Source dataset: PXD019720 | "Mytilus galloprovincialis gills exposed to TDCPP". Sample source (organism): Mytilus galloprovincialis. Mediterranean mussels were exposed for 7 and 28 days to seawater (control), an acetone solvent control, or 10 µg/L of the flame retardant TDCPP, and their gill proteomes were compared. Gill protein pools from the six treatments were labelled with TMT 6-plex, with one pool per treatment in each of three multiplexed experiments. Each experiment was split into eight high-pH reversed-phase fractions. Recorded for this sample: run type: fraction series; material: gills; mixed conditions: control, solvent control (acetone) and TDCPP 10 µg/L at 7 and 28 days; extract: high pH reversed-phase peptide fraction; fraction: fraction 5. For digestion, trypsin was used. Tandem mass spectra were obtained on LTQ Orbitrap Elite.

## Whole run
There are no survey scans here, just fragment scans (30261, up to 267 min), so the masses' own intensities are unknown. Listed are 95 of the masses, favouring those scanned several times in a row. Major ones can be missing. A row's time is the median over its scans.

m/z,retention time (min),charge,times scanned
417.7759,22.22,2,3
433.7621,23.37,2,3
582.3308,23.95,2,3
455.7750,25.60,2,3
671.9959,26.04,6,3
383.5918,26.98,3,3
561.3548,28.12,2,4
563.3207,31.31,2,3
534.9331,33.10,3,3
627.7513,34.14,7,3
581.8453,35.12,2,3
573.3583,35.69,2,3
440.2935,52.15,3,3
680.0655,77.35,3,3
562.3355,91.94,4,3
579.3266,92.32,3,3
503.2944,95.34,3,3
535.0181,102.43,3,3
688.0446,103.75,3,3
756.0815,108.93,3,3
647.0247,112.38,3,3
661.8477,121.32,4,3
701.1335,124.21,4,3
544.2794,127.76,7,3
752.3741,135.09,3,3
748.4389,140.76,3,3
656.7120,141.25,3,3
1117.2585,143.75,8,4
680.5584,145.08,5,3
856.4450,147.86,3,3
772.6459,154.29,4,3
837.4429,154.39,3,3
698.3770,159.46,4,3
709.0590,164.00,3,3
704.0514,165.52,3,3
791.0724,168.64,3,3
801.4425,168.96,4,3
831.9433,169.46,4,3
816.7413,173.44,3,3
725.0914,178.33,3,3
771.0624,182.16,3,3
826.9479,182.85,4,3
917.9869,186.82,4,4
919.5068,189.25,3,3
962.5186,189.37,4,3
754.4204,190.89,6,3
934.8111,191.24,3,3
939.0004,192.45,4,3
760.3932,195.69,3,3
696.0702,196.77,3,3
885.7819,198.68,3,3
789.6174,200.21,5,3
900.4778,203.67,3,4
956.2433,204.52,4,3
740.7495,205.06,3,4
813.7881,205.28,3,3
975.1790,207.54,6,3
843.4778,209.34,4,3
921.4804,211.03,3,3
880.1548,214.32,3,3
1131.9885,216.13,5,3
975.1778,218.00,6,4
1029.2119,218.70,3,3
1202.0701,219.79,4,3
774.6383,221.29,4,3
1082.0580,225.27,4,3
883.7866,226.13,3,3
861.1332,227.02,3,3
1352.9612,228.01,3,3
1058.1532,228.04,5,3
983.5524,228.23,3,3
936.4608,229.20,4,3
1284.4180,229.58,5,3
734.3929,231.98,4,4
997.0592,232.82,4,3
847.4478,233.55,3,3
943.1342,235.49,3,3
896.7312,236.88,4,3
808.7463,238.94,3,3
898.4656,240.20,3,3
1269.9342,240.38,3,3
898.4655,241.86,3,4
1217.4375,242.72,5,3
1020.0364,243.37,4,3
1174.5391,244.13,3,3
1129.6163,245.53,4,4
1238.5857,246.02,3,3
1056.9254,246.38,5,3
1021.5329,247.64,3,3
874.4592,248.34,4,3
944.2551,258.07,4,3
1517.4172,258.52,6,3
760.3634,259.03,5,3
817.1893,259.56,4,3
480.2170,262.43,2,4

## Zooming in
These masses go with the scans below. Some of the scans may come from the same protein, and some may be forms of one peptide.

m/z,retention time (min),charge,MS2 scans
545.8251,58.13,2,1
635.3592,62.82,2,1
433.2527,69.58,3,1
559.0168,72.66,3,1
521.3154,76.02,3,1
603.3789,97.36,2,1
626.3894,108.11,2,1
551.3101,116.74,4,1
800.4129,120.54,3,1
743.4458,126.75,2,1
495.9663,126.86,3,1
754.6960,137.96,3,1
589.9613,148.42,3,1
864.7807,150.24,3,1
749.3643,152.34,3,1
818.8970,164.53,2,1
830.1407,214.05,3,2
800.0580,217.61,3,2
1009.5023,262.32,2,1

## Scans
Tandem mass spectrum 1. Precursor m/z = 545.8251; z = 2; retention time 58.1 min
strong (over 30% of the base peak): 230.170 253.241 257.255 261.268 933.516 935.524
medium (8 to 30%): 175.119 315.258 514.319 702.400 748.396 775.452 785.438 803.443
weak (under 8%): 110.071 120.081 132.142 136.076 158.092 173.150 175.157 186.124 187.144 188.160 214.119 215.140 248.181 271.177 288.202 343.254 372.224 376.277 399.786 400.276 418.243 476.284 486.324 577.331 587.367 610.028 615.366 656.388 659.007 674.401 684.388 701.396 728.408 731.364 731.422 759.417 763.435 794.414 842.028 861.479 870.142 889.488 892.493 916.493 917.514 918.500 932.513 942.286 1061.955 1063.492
Fragment assignments: 175.119: y1, 288.202: y2, 476.284: y4, 577.331: y5, 748.396: y7, 343.254: b1, 400.276: b2, 514.319: b3, 615.366: b4, 702.400: b5, 803.443: b6, 158.092: y1-NH3, 271.177: y2-NH3, 372.224: y3-NH3, 731.364: y7-NH3, 684.388: b5-H2O, 785.438: b6-H2O, 315.258: a1, 486.324: a3, 674.401: a5, 775.452: a6, 230.170: intact tag
Match: [TMT6plex]-IGNTSTIR, near certain

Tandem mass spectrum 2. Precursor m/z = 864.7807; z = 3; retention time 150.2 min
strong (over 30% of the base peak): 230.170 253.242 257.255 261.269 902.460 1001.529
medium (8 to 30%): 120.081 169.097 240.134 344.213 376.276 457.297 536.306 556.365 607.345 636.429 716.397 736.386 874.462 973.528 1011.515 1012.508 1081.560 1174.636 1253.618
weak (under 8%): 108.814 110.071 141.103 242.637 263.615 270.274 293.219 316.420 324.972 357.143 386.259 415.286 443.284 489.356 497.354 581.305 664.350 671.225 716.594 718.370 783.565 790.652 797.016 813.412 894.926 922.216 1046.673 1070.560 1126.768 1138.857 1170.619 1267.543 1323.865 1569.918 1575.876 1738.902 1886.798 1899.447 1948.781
Fragment assignments: 376.276: y1, 536.306: y2, 607.345: y3, 736.386: y4, 1011.515: y6, 1253.618: y8, 344.213: b1, 457.297: b2, 556.365: b3, 716.397: b4, 902.460: b6, 1001.529: b7, 718.370: y4-H2O, 1081.560: b8-NH3, 874.462: a6, 973.528: a7, 141.103: internal-PA-CO, 169.097: internal-PA, 240.134: internal-PAA, 581.305: internal-PAAVNQ, 120.081: imm(F), 230.170: intact tag
Match: [TMT6plex]-NLVC[Carbamidomethyl]GEVPAAVNQFQEAC[Carbamidomethyl]K[TMT6plex], near certain

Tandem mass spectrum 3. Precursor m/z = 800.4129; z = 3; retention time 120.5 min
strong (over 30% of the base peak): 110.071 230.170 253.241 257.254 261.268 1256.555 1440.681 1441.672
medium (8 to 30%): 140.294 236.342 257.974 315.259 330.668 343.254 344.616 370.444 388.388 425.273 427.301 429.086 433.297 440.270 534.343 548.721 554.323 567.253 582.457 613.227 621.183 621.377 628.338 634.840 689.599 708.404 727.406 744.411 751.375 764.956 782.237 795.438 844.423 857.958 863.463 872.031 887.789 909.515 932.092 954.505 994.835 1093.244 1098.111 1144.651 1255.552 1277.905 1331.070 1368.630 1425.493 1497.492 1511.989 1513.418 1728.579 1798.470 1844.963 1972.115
Fragment assignments: 433.297: y2, 534.343: y3, 621.377: y4, 708.404: y5, 795.438: y6, 628.338: b3, 727.406: b4, 909.515: b6-H2O, 110.071: imm(H), 230.170: intact tag
Match: [TMT6plex]-FNHVVTDIGNDYSSSTGK[TMT6plex], very likely

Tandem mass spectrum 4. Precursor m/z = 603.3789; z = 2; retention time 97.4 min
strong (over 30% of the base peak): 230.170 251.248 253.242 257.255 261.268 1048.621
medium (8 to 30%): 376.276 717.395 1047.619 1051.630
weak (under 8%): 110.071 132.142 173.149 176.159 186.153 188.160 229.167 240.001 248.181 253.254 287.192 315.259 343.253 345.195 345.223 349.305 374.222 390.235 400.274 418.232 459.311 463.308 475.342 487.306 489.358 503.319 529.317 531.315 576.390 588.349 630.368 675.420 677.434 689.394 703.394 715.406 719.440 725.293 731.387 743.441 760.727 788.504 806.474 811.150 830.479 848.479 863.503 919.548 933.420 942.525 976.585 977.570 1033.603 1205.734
Fragment assignments: 376.276: y1, 463.308: y2, 576.390: y3, 677.434: y4, 806.474: y5, 863.503: y6, 343.253: b1, 400.274: b2, 529.317: b3, 630.368: b4, 743.441: b5, 830.479: b6, 315.259: a1, 230.170: intact tag
Match: [TMT6plex]-LGETLSK[TMT6plex], very likely

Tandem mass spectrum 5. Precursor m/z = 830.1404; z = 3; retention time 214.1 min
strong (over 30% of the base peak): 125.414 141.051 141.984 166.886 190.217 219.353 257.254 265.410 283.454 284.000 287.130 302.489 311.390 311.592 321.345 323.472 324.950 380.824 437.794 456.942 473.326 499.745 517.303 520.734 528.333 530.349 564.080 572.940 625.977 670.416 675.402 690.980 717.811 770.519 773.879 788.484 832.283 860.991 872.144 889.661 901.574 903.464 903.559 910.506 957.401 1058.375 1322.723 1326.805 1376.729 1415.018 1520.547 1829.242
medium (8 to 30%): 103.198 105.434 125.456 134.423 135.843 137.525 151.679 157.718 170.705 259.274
Fragment assignments: 473.326: y2, 530.349: y3, 528.333: b4, 675.402: b5, 788.484: b6, 901.574: b7, 1376.729: b12
Match: [TMT6plex]-GAGLFLLSGEDSVIQELGPK[TMT6plex], very likely

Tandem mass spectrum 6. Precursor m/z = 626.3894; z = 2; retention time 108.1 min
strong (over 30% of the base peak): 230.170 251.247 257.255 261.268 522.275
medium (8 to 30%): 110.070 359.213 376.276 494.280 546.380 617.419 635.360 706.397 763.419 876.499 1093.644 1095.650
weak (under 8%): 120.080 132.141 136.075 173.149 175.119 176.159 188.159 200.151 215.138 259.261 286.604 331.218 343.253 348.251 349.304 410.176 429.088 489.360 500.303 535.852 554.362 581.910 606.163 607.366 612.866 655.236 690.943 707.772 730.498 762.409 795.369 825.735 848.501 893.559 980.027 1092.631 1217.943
Fragment assignments: 376.276: y1, 489.360: y2, 546.380: y3, 617.419: y4, 730.498: y5, 893.559: y6, 359.213: b1, 522.275: b2, 635.360: b3, 706.397: b4, 763.419: b5, 876.499: b6, 331.218: a1, 494.280: a2, 607.366: a3, 136.075: imm(Y), 230.170: intact tag
Match: [TMT6plex]-EYIAGIK[TMT6plex], near certain

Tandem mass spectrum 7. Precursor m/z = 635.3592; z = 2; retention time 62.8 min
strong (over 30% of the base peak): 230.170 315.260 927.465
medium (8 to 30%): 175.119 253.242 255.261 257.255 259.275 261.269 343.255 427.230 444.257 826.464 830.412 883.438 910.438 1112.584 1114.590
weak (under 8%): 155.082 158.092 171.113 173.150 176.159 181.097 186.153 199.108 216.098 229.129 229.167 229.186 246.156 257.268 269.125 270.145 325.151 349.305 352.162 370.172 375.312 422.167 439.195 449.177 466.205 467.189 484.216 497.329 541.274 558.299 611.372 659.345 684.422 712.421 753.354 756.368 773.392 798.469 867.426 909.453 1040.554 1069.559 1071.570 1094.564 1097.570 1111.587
Fragment assignments: 175.119: y1, 246.156: y2, 444.257: y4, 558.299: y5, 659.345: y6, 773.392: y7, 830.412: y8, 927.465: y9, 343.255: b1, 497.329: b3, 611.372: b4, 712.421: b5, 826.464: b6, 158.092: y1-NH3, 229.129: y2-NH3, 427.230: y4-NH3, 541.274: y5-NH3, 756.368: y7-NH3, 909.453: y9-H2O, 910.438: y9-NH3, 315.260: a1, 684.422: a5, 798.469: a6, 155.082: internal-PG, 171.113: internal-PT-CO, 181.097: internal-PT-H2O, 199.108: internal-PT, 216.098: internal-NT, 269.125: internal-PGN, 270.145: internal-PTA, 370.172: internal-PGNT, 484.216: internal-PGNTN, 230.170: intact tag
Match: [TMT6plex]-IPGNTNPTAR, near certain

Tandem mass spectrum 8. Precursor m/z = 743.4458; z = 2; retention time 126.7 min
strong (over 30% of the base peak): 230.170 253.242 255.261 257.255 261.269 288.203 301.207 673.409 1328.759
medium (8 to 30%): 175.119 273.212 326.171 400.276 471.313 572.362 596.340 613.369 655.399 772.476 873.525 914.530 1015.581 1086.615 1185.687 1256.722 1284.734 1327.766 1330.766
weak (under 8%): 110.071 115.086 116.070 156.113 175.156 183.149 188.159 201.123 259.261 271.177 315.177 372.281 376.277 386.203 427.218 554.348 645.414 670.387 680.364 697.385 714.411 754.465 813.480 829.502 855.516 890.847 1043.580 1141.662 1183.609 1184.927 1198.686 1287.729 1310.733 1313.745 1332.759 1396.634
Fragment assignments: 175.119: y1, 288.203: y2, 613.369: y5, 714.411: y6, 813.480: y7, 914.530: y8, 1015.581: y9, 1086.615: y10, 1185.687: y11, 301.207: b1, 400.276: b2, 471.313: b3, 572.362: b4, 673.409: b5, 772.476: b6, 873.525: b7, 1198.686: b10, 271.177: y2-NH3, 386.203: y3-NH3, 596.340: y5-NH3, 697.385: y6-NH3, 554.348: b4-H2O, 655.399: b5-H2O, 754.465: b6-H2O, 855.516: b7-H2O, 273.212: a1, 372.281: a2, 645.414: a5, 201.123: internal-TV, 326.171: internal-PLD, 427.218: internal-TPLD, 230.170: intact tag
Match: [TMT6plex]-AVATTVTPLDLR, near certain

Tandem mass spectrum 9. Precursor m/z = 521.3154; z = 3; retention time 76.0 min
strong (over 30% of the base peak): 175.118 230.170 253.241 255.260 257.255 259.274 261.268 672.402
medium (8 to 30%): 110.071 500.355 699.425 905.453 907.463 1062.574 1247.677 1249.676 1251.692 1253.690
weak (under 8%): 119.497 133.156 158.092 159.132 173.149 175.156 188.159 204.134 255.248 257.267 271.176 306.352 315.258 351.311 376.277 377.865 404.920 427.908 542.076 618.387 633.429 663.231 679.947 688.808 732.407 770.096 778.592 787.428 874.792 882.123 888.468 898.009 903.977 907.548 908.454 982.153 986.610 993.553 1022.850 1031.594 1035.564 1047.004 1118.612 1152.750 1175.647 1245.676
Fragment assignments: 175.118: y1, 500.355: y4, 672.402: y6, 787.428: y7, 888.468: y8, 1062.574: b6, 158.092: y1-NH3, 271.176: y2-NH3, 230.170: intact tag
Match: [TMT6plex]-SK[TMT6plex]TDGDIVLR, near certain

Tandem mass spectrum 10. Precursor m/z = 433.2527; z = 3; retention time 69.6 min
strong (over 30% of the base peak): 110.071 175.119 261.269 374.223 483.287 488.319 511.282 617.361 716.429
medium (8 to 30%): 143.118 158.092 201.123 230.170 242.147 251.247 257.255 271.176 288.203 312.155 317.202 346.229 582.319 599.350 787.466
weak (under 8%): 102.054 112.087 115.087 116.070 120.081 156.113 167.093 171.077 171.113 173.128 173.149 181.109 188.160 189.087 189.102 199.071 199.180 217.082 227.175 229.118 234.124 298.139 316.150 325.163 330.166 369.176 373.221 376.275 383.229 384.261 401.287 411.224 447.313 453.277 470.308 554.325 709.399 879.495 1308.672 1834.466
Fragment assignments: 175.119: y1, 288.203: y2, 401.287: y3, 488.319: y4, 617.361: y5, 716.429: y6, 787.466: y7, 317.202: b1, 374.223: b2, 511.282: b3, 582.319: b4, 158.092: y1-NH3, 271.176: y2-NH3, 384.261: y3-NH3, 470.308: y4-H2O, 599.350: y5-H2O, 346.229: a2, 483.287: a3, 554.325: a4, 143.118: internal-AV-CO, 171.113: internal-AV, 173.128: internal-SL-CO, 189.087: internal-ES-CO, 199.071: internal-ES-H2O, 199.180: internal-LL-CO, 201.123: internal-SL, 217.082: internal-ES, 227.175: internal-LL, 229.118: internal-VE, 298.139: internal-VES-H2O, 312.155: internal-ESL-H2O, 316.150: internal-VES, 330.166: internal-ESL, 102.054: imm(E), 110.071: imm(H), 112.087: imm(R-NH3), 230.170: intact tag
Match: [TMT6plex]-SGHAVESLLR, near certain

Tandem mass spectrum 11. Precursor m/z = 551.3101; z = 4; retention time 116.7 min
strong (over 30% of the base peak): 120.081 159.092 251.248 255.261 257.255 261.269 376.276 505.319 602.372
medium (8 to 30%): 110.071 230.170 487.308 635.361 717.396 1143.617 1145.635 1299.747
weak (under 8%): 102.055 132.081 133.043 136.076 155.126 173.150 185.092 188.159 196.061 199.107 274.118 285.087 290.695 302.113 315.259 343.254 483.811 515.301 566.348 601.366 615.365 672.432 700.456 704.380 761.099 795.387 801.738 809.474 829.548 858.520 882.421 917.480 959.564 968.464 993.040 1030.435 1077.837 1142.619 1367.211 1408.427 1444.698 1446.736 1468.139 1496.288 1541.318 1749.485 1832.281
Fragment assignments: 376.276: y1, 505.319: y2, 602.372: y3, 717.396: y4, 343.254: b1, 829.548: b3, 483.811: b4 2+, 1299.747: b7, 487.308: y2-H2O, 315.259: a1, 274.118: internal-DW-CO, 302.113: internal-DW, 102.055: imm(E), 110.071: imm(H), 120.081: imm(F), 159.092: imm(W), 230.170: intact tag
Match: [TMT6plex]-LK[TMT6plex]EHFADWDPEK[TMT6plex], near certain

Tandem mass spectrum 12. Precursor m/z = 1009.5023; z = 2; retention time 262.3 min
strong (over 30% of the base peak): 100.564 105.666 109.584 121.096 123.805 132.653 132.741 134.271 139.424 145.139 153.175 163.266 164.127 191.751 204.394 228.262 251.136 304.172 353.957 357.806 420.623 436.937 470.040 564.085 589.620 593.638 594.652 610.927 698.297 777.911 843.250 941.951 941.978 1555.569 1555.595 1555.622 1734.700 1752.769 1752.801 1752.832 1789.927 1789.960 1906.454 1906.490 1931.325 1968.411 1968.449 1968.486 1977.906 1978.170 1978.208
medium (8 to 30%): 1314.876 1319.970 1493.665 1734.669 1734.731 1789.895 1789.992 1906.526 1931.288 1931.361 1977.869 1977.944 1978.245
Fragment assignments: nothing assigned
Match: unidentified

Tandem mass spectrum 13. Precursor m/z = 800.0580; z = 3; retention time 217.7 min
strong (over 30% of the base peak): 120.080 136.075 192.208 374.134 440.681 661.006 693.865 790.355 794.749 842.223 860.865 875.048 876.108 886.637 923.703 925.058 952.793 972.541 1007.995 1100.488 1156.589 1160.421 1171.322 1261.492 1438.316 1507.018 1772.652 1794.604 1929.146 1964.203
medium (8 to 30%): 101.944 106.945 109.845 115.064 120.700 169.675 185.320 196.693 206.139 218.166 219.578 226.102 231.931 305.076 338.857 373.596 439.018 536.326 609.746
Fragment assignments: 972.541: y9, 790.355: b5, 1100.488: b7, 120.080: imm(F), 136.075: imm(Y)
Match: [TMT6plex]-EC[Carbamidomethyl]AEAYFYYGQSLLDLAR, toss-up

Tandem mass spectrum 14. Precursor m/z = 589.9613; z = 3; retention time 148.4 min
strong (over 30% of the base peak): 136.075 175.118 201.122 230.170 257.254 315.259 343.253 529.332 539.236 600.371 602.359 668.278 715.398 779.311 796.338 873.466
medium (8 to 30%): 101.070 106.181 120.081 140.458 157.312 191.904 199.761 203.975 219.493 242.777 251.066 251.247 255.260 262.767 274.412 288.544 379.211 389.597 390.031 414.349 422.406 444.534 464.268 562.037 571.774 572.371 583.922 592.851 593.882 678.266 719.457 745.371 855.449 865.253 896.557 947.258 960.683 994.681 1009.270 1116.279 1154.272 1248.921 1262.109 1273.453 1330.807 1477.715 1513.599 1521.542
Fragment assignments: 175.118: y1, 379.211: y3, 539.236: y4, 668.278: y5, 796.338: y6, 343.253: b1, 529.332: b2, 600.371: b3, 715.398: b4, 873.466: b6, 779.311: y6-NH3, 855.449: b6-H2O, 315.259: a1, 572.371: a3, 101.070: imm(Q), 120.081: imm(F), 230.170: intact tag
Match: [TMT6plex]-LWADTGVQEC[Carbamidomethyl]FGR, near certain

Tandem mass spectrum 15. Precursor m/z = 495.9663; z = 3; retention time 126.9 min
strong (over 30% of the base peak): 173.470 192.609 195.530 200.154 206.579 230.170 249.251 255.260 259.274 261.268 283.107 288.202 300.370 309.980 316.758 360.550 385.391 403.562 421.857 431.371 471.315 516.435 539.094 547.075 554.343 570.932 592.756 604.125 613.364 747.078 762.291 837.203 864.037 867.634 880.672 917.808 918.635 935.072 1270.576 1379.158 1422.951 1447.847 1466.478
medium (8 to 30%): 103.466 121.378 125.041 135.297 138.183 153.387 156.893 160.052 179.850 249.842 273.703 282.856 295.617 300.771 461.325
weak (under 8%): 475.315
Same neutral mass as scan 8, at another charge and at about the same time. Recurring here: scan 8's b3, y2 and y5.
Fragment assignments: 288.202: y2, 613.364: y5, 471.315: b3, 554.343: b4-H2O, 230.170: intact tag
Match: [TMT6plex]-AVATTVTPLDLR, very likely

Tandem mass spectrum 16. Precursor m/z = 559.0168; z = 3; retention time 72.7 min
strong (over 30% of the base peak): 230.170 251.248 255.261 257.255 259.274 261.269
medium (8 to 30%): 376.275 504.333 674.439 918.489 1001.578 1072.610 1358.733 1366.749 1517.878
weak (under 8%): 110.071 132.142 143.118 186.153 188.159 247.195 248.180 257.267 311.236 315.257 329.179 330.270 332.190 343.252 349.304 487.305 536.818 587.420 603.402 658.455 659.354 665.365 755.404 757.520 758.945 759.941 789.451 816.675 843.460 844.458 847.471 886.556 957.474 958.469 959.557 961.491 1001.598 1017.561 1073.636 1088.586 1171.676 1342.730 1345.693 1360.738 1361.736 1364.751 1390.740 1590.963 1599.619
Fragment assignments: 376.275: y1, 504.333: y2, 603.402: y3, 674.439: y4, 789.451: y5, 918.489: y6, 1017.561: y7, 1088.586: y8, 587.420: b1, 658.455: b2, 757.520: b3, 886.556: b4, 1001.598: b5, 536.818: b6 2+, 487.305: y2-NH3, 230.170: intact tag
Match: [TMT6plex]-K[TMT6plex]AVEDAVQK[TMT6plex], very likely

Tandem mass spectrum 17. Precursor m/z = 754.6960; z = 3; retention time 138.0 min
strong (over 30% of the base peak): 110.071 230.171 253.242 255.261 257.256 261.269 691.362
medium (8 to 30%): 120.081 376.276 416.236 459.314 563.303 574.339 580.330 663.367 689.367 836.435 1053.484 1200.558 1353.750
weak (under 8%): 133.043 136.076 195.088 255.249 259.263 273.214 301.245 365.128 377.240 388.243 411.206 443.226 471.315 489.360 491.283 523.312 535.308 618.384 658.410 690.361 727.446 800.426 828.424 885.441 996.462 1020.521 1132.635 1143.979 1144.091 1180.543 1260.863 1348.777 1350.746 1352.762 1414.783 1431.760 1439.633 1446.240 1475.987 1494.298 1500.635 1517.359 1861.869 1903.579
Fragment assignments: 376.276: y1, 523.312: y2, 416.236: b2, 563.303: b3, 691.362: b4, 828.424: b5, 885.441: b6, 443.226: b6 2+, 459.314: y2-CH4SO, 574.339: y3-CH4SO, 689.367: y4-CH4SO, 836.435: y5-CH4SO, 996.462: y6-CH4SO, 1053.484: y7-CH4SO, 1200.558: y8-CH4SO, 388.243: a2, 535.308: a3, 663.367: a4, 800.426: a5, 365.128: internal-FGC[Carbamidomethyl], 110.071: imm(H), 120.081: imm(F), 133.043: imm(C(cam)), 230.171: intact tag
Match: [TMT6plex]-GEFQHGLFGC[Carbamidomethyl]FDDM[Oxidation]K[TMT6plex], near certain

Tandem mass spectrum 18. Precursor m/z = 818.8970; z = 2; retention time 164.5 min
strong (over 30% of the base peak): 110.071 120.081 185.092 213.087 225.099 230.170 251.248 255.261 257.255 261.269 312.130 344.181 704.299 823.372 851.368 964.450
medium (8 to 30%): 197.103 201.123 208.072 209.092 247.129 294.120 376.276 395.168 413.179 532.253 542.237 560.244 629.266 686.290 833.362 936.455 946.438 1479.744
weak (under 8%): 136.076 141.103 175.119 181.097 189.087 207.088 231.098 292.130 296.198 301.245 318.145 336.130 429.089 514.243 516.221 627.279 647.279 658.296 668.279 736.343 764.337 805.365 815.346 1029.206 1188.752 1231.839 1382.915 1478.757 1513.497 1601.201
Fragment assignments: 247.129: y2, 344.181: y3, 225.099: b2, 312.130: b3, 413.179: b4, 560.244: b5, 647.279: b6, 704.299: b7, 851.368: b8, 964.450: b9, 207.088: b2-H2O, 294.120: b3-H2O, 395.168: b4-H2O, 542.237: b5-H2O, 629.266: b6-H2O, 686.290: b7-H2O, 833.362: b8-H2O, 946.438: b9-H2O, 197.103: a2, 532.253: a5, 823.372: a8, 936.455: a9, 185.092: internal-PD-CO, 189.087: internal-ST, 201.123: internal-IS, 213.087: internal-PD, 292.130: internal-FSG, 110.071: imm(H), 120.081: imm(F)
Match: SHSTFSGFLISEPDI, near certain

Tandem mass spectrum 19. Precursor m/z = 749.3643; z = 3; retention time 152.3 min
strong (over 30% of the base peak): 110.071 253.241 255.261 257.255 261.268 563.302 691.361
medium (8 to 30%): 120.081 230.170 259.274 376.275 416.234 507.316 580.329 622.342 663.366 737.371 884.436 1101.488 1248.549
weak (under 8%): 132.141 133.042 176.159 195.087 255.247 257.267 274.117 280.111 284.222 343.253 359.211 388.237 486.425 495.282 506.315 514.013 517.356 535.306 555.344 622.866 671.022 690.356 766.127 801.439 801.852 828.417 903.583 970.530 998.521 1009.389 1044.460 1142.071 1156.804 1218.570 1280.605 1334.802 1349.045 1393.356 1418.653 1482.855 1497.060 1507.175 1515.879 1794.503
Relative to scan 17, the neutral mass is about 16.00 Da lighter. Shared peaks include scan 17's b2, b3, b4, b5 and y1. Moved by the same mass: that scan's y2 to 507.316.
Fragment assignments: 376.275: y1, 507.316: y2, 622.342: y3, 737.371: y4, 884.436: y5, 1044.460: y6, 1101.488: y7, 1248.549: y8, 1418.653: y10, 416.234: b2, 563.302: b3, 691.361: b4, 828.417: b5, 998.521: b7, 388.237: a2, 535.306: a3, 663.366: a4, 970.530: a7, 195.087: internal-HG, 110.071: imm(H), 120.081: imm(F), 133.042: imm(C(cam)), 230.170: intact tag
Match: [TMT6plex]-GEFQHGLFGC[Carbamidomethyl]FDDMK[TMT6plex], near certain

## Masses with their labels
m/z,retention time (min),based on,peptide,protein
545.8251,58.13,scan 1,[TMT6plex]-IGNTSTIR,protein-glutamine gamma-glutamyltransferase (A0A3L5TTZ8)
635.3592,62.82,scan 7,[TMT6plex]-IPGNTNPTAR,Cilia- and flagella-associated protein 126 (A0A8B6HJY0)
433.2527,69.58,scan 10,[TMT6plex]-SGHAVESLLR,Cilia- and flagella-associated protein 126 (A0A8B6HJY0)
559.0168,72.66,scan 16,[TMT6plex]-K[TMT6plex]AVEDAVQK[TMT6plex],Hydroxysteroid dehydrogenase-like protein 2 (A0A8B6BVE0)
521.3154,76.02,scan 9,[TMT6plex]-SK[TMT6plex]TDGDIVLR,Cilia- and flagella-associated protein 126 (A0A8B6HJY0)
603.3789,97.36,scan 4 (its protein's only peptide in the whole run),[TMT6plex]-LGETLSK[TMT6plex],Uncharacterized protein (A0A8B6BZ76) (rests on one peptide)
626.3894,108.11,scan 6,[TMT6plex]-EYIAGIK[TMT6plex],Misacylated tRNA(Ala) deacylase (A0A8B6EAX8)
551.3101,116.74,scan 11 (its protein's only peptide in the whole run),[TMT6plex]-LK[TMT6plex]EHFADWDPEK[TMT6plex],"NADH dehydrogenase [ubiquinone] 1 beta subcomplex subunit 11, mitochondrial (A0A8B6FWT9) (rests on one peptide)"
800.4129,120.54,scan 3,[TMT6plex]-FNHVVTDIGNDYSSSTGK[TMT6plex],a variant or close relative of C1q domain-containing protein (A0A8B6D0S5)
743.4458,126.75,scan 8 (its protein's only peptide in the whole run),[TMT6plex]-AVATTVTPLDLR,MgC1q4 (rests on one peptide)
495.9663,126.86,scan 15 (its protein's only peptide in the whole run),[TMT6plex]-AVATTVTPLDLR,MgC1q4 (rests on one peptide)
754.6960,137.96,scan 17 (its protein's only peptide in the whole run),[TMT6plex]-GEFQHGLFGC[Carbamidomethyl]FDDM[Oxidation]K[TMT6plex],Uncharacterized protein (A0A8B6DSU5) (rests on one peptide)
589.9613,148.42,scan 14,[TMT6plex]-LWADTGVQEC[Carbamidomethyl]FGR,Guanine nucleotide-binding protein G(O) subunit alpha (A0A8B6BYM8)
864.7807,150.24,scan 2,[TMT6plex]-NLVC[Carbamidomethyl]GEVPAAVNQFQEAC[Carbamidomethyl]K[TMT6plex],Nuclear autoantigenic sperm protein (A0A8B6DVF7)
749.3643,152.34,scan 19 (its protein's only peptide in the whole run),[TMT6plex]-GEFQHGLFGC[Carbamidomethyl]FDDMK[TMT6plex],Uncharacterized protein (A0A8B6DSU5) (rests on one peptide)
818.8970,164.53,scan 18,SHSTFSGFLISEPDI,C1q domain-containing protein (A0A8B6D0S5)
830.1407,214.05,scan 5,[TMT6plex]-GAGLFLLSGEDSVIQELGPK[TMT6plex],Misacylated tRNA(Ala) deacylase (A0A8B6EAX8)
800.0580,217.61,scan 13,[TMT6plex]-EC[Carbamidomethyl]AEAYFYYGQSLLDLAR (uncertain),"Nuclear autoantigenic sperm protein (A0A8B6DVF7), if the peptide is right"
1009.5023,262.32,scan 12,no label,-

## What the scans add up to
- Scans 3 and 18: 2 peptides of C1q domain-containing protein (MGAL_10B072756, A0A8B6D0S5) or of its close relatives.
- Scans 5 and 6: 2 peptides of Misacylated tRNA(Ala) deacylase (MGAL_10B069851, A0A8B6EAX8). These scans cover residues 357-376 and 411-417 of its 420 residues.
- Scans 7, 9 and 10: 3 peptides of Cilia- and flagella-associated protein 126 (MGAL_10B037626, A0A8B6HJY0). These scans cover residues 74-103 of its 238 residues.